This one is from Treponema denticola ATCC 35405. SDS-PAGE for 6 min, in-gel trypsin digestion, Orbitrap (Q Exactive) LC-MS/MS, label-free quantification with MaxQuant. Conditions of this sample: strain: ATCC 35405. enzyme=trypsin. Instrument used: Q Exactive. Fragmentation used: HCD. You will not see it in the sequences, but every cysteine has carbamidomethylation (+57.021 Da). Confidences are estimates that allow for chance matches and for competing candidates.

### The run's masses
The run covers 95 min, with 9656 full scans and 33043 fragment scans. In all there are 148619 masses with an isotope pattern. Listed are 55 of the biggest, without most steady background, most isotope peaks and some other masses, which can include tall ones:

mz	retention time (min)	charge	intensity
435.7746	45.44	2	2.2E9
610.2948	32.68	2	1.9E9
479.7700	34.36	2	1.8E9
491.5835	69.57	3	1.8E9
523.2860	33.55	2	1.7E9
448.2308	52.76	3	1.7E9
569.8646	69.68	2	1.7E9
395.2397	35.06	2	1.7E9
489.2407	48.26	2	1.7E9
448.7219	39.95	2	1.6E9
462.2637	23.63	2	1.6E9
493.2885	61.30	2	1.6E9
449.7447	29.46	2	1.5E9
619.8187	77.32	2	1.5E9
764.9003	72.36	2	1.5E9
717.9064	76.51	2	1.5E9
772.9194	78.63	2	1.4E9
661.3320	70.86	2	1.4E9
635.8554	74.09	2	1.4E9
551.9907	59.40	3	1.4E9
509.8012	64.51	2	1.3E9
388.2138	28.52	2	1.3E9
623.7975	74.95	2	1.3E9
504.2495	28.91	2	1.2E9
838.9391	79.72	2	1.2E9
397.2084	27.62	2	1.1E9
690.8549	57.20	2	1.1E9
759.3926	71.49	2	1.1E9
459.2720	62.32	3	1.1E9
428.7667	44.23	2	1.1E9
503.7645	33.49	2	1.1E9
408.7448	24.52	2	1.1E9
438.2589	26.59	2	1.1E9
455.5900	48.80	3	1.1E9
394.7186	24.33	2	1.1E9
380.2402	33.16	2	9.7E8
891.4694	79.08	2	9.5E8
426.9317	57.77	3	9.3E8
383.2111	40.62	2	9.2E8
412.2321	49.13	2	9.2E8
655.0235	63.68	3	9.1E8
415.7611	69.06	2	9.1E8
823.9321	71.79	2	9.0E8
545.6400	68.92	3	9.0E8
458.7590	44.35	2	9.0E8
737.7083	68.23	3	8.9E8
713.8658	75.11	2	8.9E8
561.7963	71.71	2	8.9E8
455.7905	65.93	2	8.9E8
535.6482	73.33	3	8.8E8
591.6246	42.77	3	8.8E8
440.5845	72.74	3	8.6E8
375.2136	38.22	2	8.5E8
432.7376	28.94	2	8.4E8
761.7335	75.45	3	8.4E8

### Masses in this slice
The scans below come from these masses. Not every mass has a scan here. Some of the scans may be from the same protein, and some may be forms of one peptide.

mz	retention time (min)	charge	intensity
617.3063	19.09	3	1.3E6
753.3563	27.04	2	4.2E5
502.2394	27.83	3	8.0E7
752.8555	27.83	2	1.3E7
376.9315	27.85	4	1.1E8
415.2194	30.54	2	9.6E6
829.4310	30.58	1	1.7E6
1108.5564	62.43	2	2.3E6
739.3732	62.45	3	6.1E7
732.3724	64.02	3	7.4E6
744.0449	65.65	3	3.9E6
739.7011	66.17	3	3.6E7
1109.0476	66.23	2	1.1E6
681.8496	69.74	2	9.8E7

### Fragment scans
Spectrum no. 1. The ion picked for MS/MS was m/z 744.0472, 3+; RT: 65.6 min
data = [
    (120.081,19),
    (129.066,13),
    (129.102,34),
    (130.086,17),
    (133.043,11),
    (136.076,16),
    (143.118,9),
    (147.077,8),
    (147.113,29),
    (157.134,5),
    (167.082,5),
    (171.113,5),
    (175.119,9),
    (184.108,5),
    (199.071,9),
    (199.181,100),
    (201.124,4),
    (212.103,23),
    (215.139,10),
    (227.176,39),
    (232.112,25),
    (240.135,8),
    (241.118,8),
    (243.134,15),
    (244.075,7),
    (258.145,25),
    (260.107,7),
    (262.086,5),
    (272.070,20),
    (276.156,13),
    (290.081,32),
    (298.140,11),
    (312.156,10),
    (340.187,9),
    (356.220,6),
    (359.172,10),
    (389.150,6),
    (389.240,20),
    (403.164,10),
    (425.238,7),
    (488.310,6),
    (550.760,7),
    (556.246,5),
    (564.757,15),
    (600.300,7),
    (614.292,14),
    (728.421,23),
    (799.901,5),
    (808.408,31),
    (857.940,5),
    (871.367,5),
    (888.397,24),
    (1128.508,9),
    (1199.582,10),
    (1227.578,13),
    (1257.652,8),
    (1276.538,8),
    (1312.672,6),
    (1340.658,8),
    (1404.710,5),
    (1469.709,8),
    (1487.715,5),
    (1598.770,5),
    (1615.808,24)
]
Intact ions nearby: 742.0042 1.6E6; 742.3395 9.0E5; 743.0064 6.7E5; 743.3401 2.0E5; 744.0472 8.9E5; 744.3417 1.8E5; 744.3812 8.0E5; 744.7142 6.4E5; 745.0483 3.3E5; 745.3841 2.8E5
Fragment assignments: 147.113 -> y1 +K; 276.156 -> y2 +E; 389.240 -> y3 +L; 488.310 -> y4 +V; 728.421 -> y6 +PE(me); 1257.652 -> y11; 1404.710 -> y12 +F; 1615.808 -> y14 +PN; 808.408 -> y14^2; 857.940 -> y15^2 +V; 227.176 -> b2 +II; 356.220 -> b3 +E; 129.102 -> y1-H2O; 130.086 -> y1-NH3; 258.145 -> y2-H2O; 1598.770 -> y14-NH3; 799.901 -> y14-NH3^2; 199.181 -> a2; 184.108 -> int. PN-CO; 212.103 -> int. PN; 215.139 -> int. IE-CO; 232.112 -> int. CV-CO; 241.118 -> int. PE(me); 243.134 -> int. IE; 260.107 -> int. CV; 262.086 -> int. EC-CO; 272.070 -> int. EC-H2O; 290.081 -> int. EC; 340.187 -> int. PE(me)V; 359.172 -> int. PNF; 389.150 -> int. ECV; 403.164 -> int. IEC; 120.081 -> Imm-F; 133.043 -> Imm-C(cam)
Sequence: IIECVPNFSNGRDPE(me)VLEK (0.85)
Protein: glutamate formimidoyltransferase (TDE_0296, Q73QZ7)

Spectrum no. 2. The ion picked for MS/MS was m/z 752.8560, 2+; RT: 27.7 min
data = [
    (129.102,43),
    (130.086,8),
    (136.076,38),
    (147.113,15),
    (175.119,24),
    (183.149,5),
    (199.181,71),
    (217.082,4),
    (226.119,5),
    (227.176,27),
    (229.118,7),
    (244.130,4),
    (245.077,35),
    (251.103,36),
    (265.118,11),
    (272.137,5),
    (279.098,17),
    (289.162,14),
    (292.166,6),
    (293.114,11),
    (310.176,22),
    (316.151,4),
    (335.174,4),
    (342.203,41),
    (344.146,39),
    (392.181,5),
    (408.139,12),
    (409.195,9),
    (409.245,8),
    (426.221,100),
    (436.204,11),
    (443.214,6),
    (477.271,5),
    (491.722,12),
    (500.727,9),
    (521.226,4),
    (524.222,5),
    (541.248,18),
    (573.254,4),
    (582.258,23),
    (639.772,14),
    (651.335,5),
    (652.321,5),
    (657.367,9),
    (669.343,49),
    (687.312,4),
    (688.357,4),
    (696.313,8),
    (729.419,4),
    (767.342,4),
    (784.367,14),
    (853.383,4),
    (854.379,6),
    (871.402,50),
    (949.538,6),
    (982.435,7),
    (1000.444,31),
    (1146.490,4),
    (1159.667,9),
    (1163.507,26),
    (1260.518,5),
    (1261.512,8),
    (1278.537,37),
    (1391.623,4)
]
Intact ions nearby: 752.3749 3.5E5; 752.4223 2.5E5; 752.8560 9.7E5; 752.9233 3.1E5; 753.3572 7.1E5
Fragment assignments: 175.119 -> y1 +R; 289.162 -> y2 +N; 426.221 -> y3 +H; 541.248 -> y4 +D; 669.343 -> y5 +K; 784.367 -> y6 +D; 871.402 -> y7 +S; 436.204 -> y7^2; 1000.444 -> y8 +E; 500.727 -> y8^2; 1163.507 -> y9 +Y; 582.258 -> y9^2; 1278.537 -> y10 +D; 639.772 -> y10^2; 1391.623 -> y11 +L; 696.313 -> y11^2; 227.176 -> b2 +LL; 342.203 -> b3 +D; 272.137 -> y2-NH3; 409.195 -> y3-NH3; 524.222 -> y4-NH3; 651.335 -> y5-H2O; 652.321 -> y5-NH3; 767.342 -> y6-NH3; 854.379 -> y7-NH3; 982.435 -> y8-H2O; 491.722 -> y8-H2O^2; 1146.490 -> y9-NH3; 573.254 -> y9-H2O^2; 1260.518 -> y10-H2O; 1261.512 -> y10-NH3; 687.312 -> y11-H2O^2; 199.181 -> a2; 217.082 -> int. ES; 229.118 -> int. LD; 244.130 -> int. DK; 251.103 -> int. DY-CO; 265.118 -> int. YE-CO; 279.098 -> int. DY; 293.114 -> int. YE; 392.181 -> int. LDY; 408.139 -> int. DYE; 521.226 -> int. LDYE; 136.076 -> Imm-Y
Sequence: LLDYESDKDHNR (0.99)
Protein: glutamate formimidoyltransferase (TDE_0296, Q73QZ7)

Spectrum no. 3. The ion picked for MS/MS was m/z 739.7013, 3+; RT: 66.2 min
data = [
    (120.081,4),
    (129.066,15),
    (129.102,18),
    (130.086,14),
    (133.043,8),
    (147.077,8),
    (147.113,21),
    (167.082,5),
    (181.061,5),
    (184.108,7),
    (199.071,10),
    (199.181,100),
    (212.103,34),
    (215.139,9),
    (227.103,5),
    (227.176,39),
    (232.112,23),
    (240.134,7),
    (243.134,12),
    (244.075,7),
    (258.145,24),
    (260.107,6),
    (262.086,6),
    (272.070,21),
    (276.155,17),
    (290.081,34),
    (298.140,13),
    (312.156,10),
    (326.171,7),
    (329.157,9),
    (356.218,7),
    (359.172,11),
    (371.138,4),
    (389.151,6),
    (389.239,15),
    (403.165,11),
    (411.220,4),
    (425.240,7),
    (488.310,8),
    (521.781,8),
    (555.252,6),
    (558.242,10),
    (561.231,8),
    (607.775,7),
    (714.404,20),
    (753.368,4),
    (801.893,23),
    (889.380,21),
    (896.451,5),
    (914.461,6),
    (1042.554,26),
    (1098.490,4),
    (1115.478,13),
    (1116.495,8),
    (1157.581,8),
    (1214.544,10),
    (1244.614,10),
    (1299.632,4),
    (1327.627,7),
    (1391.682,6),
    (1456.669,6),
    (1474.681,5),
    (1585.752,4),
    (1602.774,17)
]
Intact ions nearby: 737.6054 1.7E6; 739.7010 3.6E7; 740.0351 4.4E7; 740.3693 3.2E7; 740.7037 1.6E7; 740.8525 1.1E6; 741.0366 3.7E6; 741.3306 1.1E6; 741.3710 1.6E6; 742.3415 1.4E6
Relative to scan 1, this peptide measures about 13.04 Da lighter. The peaks in common include scan 1's b2, b3, y1, y2, y3 and y4. Shifted by that mass, divided by the ion's charge: that scan's y11 to 1244.614, y12 to 1391.682, y14 to 1602.774, y14^2 to 801.893.
Fragment assignments: 147.113 -> y1 +K; 276.155 -> y2 +E; 389.239 -> y3 +L; 488.310 -> y4 +V; 714.404 -> y6 +PE; 1042.554 -> y9 +GRD; 521.781 -> y9^2; 1157.581 -> y10 +N(deam); 1244.614 -> y11 +S; 1391.682 -> y12 +F; 753.368 -> y13^2 +N; 1602.774 -> y14 +P; 801.893 -> y14^2; 227.176 -> b2 +II; 356.218 -> b3 +E; 129.102 -> y1-H2O; 130.086 -> y1-NH3; 258.145 -> y2-H2O; 1585.752 -> y14-NH3; 1214.544 -> b11-H2O; 199.181 -> a2; 184.108 -> int. PN-CO; 212.103 -> int. PN; 215.139 -> int. IE-CO; 227.103 -> int. PE; 232.112 -> int. CV-CO; 243.134 -> int. IE; 260.107 -> int. CV; 262.086 -> int. EC-CO; 272.070 -> int. EC-H2O; 290.081 -> int. EC; 326.171 -> int. PEV; 329.157 -> int. N(deam)GR; 359.172 -> int. PNF; 371.138 -> int. ECV-H2O; 389.151 -> int. ECV; 403.165 -> int. IEC; 561.231 -> int. PNFSN(deam); 120.081 -> Imm-F; 133.043 -> Imm-C(cam)
Sequence: IIECVPNFSN(deam)GRDPEVLEK (0.99)
Protein: glutamate formimidoyltransferase (TDE_0296, Q73QZ7)

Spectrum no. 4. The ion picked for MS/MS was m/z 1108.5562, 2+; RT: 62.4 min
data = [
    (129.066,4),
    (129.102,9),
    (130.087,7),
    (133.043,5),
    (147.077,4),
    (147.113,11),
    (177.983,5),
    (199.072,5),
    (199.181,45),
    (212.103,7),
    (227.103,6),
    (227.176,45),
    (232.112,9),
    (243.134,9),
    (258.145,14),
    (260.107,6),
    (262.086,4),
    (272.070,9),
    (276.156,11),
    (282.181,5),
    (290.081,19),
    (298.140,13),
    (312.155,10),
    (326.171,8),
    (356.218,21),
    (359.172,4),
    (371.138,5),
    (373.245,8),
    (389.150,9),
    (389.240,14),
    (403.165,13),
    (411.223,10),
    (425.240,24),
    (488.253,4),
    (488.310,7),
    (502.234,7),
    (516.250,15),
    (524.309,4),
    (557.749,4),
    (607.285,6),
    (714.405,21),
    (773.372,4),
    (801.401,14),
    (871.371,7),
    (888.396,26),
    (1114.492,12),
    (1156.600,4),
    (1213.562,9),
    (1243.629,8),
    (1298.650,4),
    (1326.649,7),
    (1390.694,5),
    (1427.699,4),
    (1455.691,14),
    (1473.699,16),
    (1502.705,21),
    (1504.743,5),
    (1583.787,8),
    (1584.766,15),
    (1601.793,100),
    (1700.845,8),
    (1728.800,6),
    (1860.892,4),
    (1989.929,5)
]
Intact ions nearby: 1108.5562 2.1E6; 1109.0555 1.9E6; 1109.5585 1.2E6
Relative to scan 3, the neutral mass is about 0.98 Da lighter. The peaks in common include that scan's b2, b3, y1, y2, y3, y4 and y6. Shifted by that mass, divided by the ion's charge: scan 3's y10 to 1156.600, y11 to 1243.629, y12 to 1390.694, y14 to 1601.793, y14^2 to 801.401.
Fragment assignments: 147.113 -> y1 +K; 276.156 -> y2 +E; 389.240 -> y3 +L; 488.310 -> y4 +V; 714.405 -> y6 +PE; 1156.600 -> y10; 1243.629 -> y11 +S; 1390.694 -> y12 +F; 1504.743 -> y13 +N; 1601.793 -> y14 +P; 801.401 -> y14^2; 1860.892 -> y16 +CV; 1989.929 -> y17 +E; 227.176 -> b2 +II; 356.218 -> b3 +E; 516.250 -> b4 +C; 1502.705 -> b13; 1728.800 -> b15 +PE; 129.102 -> y1-H2O; 130.087 -> y1-NH3; 258.145 -> y2-H2O; 1583.787 -> y14-H2O; 1584.766 -> y14-NH3; 1213.562 -> b11-H2O; 199.181 -> a2; 488.253 -> a4; 212.103 -> int. PN; 227.103 -> int. PE; 232.112 -> int. CV-CO; 243.134 -> int. IE; 260.107 -> int. CV; 262.086 -> int. EC-CO; 272.070 -> int. EC-H2O; 290.081 -> int. EC; 326.171 -> int. PEV; 359.172 -> int. PNF; 371.138 -> int. ECV-H2O; 389.150 -> int. ECV; 403.165 -> int. IEC; 502.234 -> int. IECV; 133.043 -> Imm-C(cam)
Sequence: IIECVPNFSNGRDPEVLEK (0.99)
Protein: glutamate formimidoyltransferase (TDE_0296, Q73QZ7)

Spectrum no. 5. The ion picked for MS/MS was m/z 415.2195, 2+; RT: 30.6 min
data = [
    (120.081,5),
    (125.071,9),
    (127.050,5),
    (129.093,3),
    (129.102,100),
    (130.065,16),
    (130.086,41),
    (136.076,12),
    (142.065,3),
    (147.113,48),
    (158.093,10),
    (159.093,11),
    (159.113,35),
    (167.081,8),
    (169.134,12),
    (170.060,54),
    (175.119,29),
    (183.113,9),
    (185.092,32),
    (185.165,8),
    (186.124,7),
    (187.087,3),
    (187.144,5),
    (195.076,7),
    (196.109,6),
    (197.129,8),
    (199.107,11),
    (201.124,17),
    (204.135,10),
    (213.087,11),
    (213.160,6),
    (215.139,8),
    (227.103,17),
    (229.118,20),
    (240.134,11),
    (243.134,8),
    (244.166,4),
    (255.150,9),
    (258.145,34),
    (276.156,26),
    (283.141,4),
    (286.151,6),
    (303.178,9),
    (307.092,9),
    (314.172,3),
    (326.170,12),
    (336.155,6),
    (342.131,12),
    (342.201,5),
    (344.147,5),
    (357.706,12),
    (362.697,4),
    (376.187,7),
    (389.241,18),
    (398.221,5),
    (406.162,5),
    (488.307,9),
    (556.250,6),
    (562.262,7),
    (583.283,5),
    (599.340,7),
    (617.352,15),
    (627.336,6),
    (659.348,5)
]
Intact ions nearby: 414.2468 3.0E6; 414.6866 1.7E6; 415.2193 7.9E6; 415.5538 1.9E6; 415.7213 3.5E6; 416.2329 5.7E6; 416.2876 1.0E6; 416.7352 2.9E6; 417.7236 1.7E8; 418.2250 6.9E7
Compared with scan 4, the neutral mass is about 1386.67 Da lighter. The peaks in common include that scan's y1, y2, y3 and y4. Moved by the same mass: scan 4's b15 to 342.131 (b3 here).
Fragment assignments: 147.113 -> y1 +K; 276.156 -> y2 +E; 389.241 -> y3 +L; 488.307 -> y4 +V; 617.352 -> y5 +E; 357.706 -> y6^2 +P; 213.087 -> b2 +DP; 342.131 -> b3 +E; 129.102 -> y1-H2O; 130.086 -> y1-NH3; 258.145 -> y2-H2O; 599.340 -> y5-H2O; 195.076 -> b2-H2O; 185.092 -> a2; 326.170 -> int. PEV; 342.201 -> int. EVL
Sequence: DPEVLEK (0.99)
Protein: glutamate formimidoyltransferase (TDE_0296, Q73QZ7)

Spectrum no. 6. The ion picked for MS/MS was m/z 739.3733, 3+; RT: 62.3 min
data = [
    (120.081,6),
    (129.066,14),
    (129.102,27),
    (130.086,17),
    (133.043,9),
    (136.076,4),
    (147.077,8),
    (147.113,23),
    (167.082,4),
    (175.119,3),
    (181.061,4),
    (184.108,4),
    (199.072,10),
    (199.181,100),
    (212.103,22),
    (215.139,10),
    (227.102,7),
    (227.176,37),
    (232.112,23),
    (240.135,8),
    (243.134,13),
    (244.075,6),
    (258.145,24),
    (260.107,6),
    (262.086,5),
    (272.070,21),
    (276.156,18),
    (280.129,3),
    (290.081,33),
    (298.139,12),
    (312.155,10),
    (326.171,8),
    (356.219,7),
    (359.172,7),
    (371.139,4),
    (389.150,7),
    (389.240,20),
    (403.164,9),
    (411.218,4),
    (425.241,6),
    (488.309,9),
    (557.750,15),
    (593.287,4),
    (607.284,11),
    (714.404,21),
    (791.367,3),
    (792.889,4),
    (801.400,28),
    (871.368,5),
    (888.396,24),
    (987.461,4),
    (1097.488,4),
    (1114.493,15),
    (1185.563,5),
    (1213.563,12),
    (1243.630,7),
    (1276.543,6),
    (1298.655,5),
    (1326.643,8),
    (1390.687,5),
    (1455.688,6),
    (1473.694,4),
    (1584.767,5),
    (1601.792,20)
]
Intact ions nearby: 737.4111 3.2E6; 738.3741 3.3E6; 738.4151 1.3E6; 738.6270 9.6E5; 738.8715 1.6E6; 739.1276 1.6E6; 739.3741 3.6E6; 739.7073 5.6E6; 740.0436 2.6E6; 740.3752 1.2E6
The same neutral mass as scan 4, at another charge and at about the same time. Shared peaks include that scan's y2, y3, y4, y6, y11, y12, y14 and y14^2.
Fragment assignments: 147.113 -> y1 +K; 276.156 -> y2 +E; 389.240 -> y3 +L; 488.309 -> y4 +V; 714.404 -> y6 +PE; 1243.630 -> y11; 1390.687 -> y12 +F; 1601.792 -> y14 +PN; 801.400 -> y14^2; 227.176 -> b2 +II; 356.219 -> b3 +E; 129.102 -> y1-H2O; 130.086 -> y1-NH3; 258.145 -> y2-H2O; 1584.767 -> y14-NH3; 792.889 -> y14-NH3^2; 1213.563 -> b11-H2O; 199.181 -> a2; 184.108 -> int. PN-CO; 212.103 -> int. PN; 215.139 -> int. IE-CO; 227.102 -> int. PE; 232.112 -> int. CV-CO; 243.134 -> int. IE; 260.107 -> int. CV; 262.086 -> int. EC-CO; 272.070 -> int. EC-H2O; 290.081 -> int. EC; 326.171 -> int. PEV; 359.172 -> int. PNF; 371.139 -> int. ECV-H2O; 389.150 -> int. ECV; 403.164 -> int. IEC; 120.081 -> Imm-F; 133.043 -> Imm-C(cam)
Sequence: IIECVPNFSNGRDPEVLEK (0.99)
Protein: glutamate formimidoyltransferase (TDE_0296, Q73QZ7)

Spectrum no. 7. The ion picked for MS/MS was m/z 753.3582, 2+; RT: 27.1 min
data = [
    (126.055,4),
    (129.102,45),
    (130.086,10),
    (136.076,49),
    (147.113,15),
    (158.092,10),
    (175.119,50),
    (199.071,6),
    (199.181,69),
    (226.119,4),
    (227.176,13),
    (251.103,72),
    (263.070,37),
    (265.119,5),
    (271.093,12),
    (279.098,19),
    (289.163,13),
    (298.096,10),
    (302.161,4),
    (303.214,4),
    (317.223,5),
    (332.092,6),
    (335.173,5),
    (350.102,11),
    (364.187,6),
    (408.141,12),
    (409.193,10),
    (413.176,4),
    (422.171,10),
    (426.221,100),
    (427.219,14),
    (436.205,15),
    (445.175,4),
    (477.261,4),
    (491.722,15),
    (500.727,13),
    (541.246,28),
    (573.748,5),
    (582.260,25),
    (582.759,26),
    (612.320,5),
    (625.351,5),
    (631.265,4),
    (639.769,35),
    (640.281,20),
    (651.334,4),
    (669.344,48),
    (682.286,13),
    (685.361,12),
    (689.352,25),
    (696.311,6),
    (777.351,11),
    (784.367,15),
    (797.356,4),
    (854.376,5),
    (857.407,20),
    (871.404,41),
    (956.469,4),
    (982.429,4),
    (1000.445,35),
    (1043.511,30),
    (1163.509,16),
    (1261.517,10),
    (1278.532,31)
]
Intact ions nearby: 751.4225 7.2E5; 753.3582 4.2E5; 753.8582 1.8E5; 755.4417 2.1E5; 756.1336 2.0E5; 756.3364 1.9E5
Fragment assignments: 175.119 -> y1 +R; 289.163 -> y2 +N; 426.221 -> y3 +H; 541.246 -> y4 +D; 669.344 -> y5 +K; 784.367 -> y6 +D; 871.404 -> y7 +S; 436.205 -> y7^2; 1000.445 -> y8 +E; 500.727 -> y8^2; 1163.509 -> y9 +Y; 582.260 -> y9^2; 1278.532 -> y10 +D; 639.769 -> y10^2; 696.311 -> y11^2 +L; 227.176 -> b2 +LL; 158.092 -> y1-NH3; 409.193 -> y3-NH3; 651.334 -> y5-H2O; 854.376 -> y7-NH3; 982.429 -> y8-H2O; 491.722 -> y8-H2O^2; 573.748 -> y9-NH3^2; 1261.517 -> y10-NH3; 199.181 -> a2; 251.103 -> int. DY-CO; 279.098 -> int. DY; 408.141 -> int. DYE; 136.076 -> Imm-Y; 582.759 -> y9^2 M+1
Sequence: LLDYESDKDHNR as its M+1 isotope (0.99)
Protein: glutamate formimidoyltransferase (TDE_0296, Q73QZ7)

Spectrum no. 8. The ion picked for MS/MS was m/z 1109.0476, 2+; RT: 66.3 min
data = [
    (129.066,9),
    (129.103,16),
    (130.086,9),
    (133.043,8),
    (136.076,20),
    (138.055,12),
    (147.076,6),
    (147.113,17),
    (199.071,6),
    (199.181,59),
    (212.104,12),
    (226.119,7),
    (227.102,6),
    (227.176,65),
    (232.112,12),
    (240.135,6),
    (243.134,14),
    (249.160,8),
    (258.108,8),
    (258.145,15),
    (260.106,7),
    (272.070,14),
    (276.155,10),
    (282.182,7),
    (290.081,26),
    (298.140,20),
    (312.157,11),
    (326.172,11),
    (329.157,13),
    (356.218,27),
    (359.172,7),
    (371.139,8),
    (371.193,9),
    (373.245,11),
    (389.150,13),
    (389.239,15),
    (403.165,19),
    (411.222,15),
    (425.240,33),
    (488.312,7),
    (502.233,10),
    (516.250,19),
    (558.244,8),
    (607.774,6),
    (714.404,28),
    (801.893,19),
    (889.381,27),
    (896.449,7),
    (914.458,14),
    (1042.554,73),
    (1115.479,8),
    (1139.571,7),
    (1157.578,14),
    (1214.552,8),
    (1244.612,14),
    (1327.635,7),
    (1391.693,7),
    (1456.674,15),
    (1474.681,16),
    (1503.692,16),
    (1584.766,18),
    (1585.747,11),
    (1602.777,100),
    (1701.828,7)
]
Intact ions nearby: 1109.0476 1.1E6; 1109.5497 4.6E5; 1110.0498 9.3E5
Same neutral mass as scan 3, at another charge and at about the same time. The peaks in common include scan 3's y4, y6, y9, y10, y11, y12, y14 and y14^2.
Fragment assignments: 147.113 -> y1 +K; 276.155 -> y2 +E; 389.239 -> y3 +L; 488.312 -> y4 +V; 714.404 -> y6 +PE; 1042.554 -> y9 +GRD; 1157.578 -> y10 +N(deam); 1244.612 -> y11 +S; 1391.693 -> y12 +F; 1602.777 -> y14 +PN; 801.893 -> y14^2; 227.176 -> b2 +II; 356.218 -> b3 +E; 516.250 -> b4 +C; 1503.692 -> b13; 129.103 -> y1-H2O; 130.086 -> y1-NH3; 258.145 -> y2-H2O; 1139.571 -> y10-H2O; 1584.766 -> y14-H2O; 1585.747 -> y14-NH3; 1214.552 -> b11-H2O; 199.181 -> a2; 212.104 -> int. PN; 227.102 -> int. PE; 232.112 -> int. CV-CO; 243.134 -> int. IE; 260.106 -> int. CV; 272.070 -> int. EC-H2O; 290.081 -> int. EC; 326.172 -> int. PEV; 329.157 -> int. N(deam)GR; 359.172 -> int. PNF; 371.139 -> int. ECV-H2O; 389.150 -> int. ECV; 403.165 -> int. IEC; 502.233 -> int. IECV; 133.043 -> Imm-C(cam)
Sequence: IIECVPNFSN(deam)GRDPEVLEK (0.99)
Protein: glutamate formimidoyltransferase (TDE_0296, Q73QZ7)

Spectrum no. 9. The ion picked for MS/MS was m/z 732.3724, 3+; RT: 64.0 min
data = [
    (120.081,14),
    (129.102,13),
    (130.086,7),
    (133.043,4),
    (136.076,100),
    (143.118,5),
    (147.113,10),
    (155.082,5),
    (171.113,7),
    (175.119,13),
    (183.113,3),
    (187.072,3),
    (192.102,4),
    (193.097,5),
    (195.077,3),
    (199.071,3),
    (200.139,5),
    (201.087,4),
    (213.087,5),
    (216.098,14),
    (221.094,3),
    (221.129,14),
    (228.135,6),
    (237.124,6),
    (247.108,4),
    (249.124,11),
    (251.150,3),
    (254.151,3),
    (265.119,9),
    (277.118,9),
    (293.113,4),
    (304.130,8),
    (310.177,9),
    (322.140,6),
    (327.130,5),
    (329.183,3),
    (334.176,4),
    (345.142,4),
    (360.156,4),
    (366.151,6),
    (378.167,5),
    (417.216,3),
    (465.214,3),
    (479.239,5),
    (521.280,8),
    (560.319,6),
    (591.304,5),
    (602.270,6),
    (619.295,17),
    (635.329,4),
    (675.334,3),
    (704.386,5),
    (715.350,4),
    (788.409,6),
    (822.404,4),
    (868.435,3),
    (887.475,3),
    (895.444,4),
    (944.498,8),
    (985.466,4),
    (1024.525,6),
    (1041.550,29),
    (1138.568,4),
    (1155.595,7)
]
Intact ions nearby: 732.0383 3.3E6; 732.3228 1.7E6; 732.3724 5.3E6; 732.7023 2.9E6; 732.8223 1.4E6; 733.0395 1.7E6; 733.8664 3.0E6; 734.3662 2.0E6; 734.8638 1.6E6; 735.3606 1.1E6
Fragment assignments: no ion series assigned
Sequence: no confident match

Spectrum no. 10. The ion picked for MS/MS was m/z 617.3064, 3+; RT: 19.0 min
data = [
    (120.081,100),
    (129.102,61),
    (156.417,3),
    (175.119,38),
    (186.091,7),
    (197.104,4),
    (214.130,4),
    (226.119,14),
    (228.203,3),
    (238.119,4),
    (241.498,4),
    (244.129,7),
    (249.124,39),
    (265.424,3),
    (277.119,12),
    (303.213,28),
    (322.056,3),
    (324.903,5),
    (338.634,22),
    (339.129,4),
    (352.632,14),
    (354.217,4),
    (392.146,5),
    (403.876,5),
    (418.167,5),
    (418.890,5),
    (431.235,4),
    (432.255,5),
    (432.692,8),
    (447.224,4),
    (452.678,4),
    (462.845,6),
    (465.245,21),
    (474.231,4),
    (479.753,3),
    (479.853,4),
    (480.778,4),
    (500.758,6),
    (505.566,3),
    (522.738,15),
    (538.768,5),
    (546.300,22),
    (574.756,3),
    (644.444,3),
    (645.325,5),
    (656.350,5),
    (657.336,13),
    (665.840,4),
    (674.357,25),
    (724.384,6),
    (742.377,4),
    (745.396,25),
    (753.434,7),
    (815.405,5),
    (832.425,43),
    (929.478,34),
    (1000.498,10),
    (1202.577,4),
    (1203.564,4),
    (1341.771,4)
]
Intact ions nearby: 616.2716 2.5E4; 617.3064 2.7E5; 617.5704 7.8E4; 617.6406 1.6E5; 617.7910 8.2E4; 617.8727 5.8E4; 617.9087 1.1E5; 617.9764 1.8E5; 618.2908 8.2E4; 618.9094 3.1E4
Fragment assignments: no ion series assigned
Sequence: not identified

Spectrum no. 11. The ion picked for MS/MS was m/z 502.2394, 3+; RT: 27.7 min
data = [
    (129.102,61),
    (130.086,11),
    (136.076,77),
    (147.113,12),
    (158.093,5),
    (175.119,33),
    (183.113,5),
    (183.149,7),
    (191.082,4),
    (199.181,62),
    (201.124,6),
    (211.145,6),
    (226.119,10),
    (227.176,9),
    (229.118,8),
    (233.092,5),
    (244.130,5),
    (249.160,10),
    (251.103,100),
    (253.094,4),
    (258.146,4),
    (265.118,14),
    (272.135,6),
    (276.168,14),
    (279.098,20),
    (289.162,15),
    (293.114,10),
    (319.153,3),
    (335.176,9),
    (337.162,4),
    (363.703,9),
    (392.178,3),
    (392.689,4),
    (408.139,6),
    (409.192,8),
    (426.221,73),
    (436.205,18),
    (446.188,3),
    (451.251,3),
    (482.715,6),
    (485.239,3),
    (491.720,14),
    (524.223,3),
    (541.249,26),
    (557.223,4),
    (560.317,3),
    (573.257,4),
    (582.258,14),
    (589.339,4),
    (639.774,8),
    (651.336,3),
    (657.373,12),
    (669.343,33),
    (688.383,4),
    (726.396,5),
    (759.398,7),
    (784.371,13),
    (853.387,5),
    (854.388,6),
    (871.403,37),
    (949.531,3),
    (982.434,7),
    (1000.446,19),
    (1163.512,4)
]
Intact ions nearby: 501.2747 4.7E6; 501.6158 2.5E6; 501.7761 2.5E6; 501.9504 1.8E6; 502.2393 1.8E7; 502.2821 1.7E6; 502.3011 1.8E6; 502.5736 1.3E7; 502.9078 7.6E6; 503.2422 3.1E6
Same neutral mass as scan 2, at another charge and at about the same time. Recurring here: that scan's y5, y6, y7, y7^2, y8, y9, y9^2 and y10^2.
Fragment assignments: 175.119 -> y1 +R; 289.162 -> y2 +N; 426.221 -> y3 +H; 541.249 -> y4 +D; 669.343 -> y5 +K; 335.176 -> y5^2; 784.371 -> y6 +D; 392.689 -> y6^2; 871.403 -> y7 +S; 436.205 -> y7^2; 1000.446 -> y8 +E; 1163.512 -> y9 +Y; 582.258 -> y9^2; 639.774 -> y10^2 +D; 227.176 -> b2 +LL; 158.093 -> y1-NH3; 272.135 -> y2-NH3; 409.192 -> y3-NH3; 524.223 -> y4-NH3; 651.336 -> y5-H2O; 853.387 -> y7-H2O; 982.434 -> y8-H2O; 491.720 -> y8-H2O^2; 573.257 -> y9-H2O^2; 199.181 -> a2; 201.124 -> int. LD-CO; 229.118 -> int. LD; 244.130 -> int. DK; 251.103 -> int. DY-CO; 253.094 -> int. DH; 265.118 -> int. YE-CO; 279.098 -> int. DY; 293.114 -> int. YE; 408.139 -> int. DYE; 446.188 -> int. SDKD; 136.076 -> Imm-Y
Sequence: LLDYESDKDHNR (0.99)
Protein: glutamate formimidoyltransferase (TDE_0296, Q73QZ7)

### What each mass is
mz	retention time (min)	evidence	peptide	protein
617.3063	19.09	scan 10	unlabelled	-
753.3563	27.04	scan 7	LLDYESDKDHNR as its M+1 isotope	glutamate formimidoyltransferase (Q73QZ7)
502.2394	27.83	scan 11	LLDYESDKDHNR	glutamate formimidoyltransferase (Q73QZ7)
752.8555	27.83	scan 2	LLDYESDKDHNR	glutamate formimidoyltransferase (Q73QZ7)
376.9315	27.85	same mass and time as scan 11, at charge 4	LLDYESDKDHNR	glutamate formimidoyltransferase (Q73QZ7)
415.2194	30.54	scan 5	DPEVLEK	glutamate formimidoyltransferase (Q73QZ7)
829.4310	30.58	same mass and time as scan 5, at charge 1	DPEVLEK	glutamate formimidoyltransferase (Q73QZ7)
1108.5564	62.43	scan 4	IIECVPNFSNGRDPEVLEK	glutamate formimidoyltransferase (Q73QZ7)
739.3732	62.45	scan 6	IIECVPNFSNGRDPEVLEK	glutamate formimidoyltransferase (Q73QZ7)
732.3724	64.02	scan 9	unlabelled	-
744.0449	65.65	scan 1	IIECVPNFSNGRDPE(me)VLEK	glutamate formimidoyltransferase (Q73QZ7)
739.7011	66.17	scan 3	IIECVPNFSN(deam)GRDPEVLEK	glutamate formimidoyltransferase (Q73QZ7)
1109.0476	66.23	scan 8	IIECVPNFSN(deam)GRDPEVLEK	glutamate formimidoyltransferase (Q73QZ7)
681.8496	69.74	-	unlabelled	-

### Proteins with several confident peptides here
- Scans 1, 2, 3, 4, 5, 6, 7, 8 and 11: 3 peptides of glutamate formimidoyltransferase (TDE_0296, Q73QZ7). These scans cover residues 5-23 and 36-47 of its 299 residues.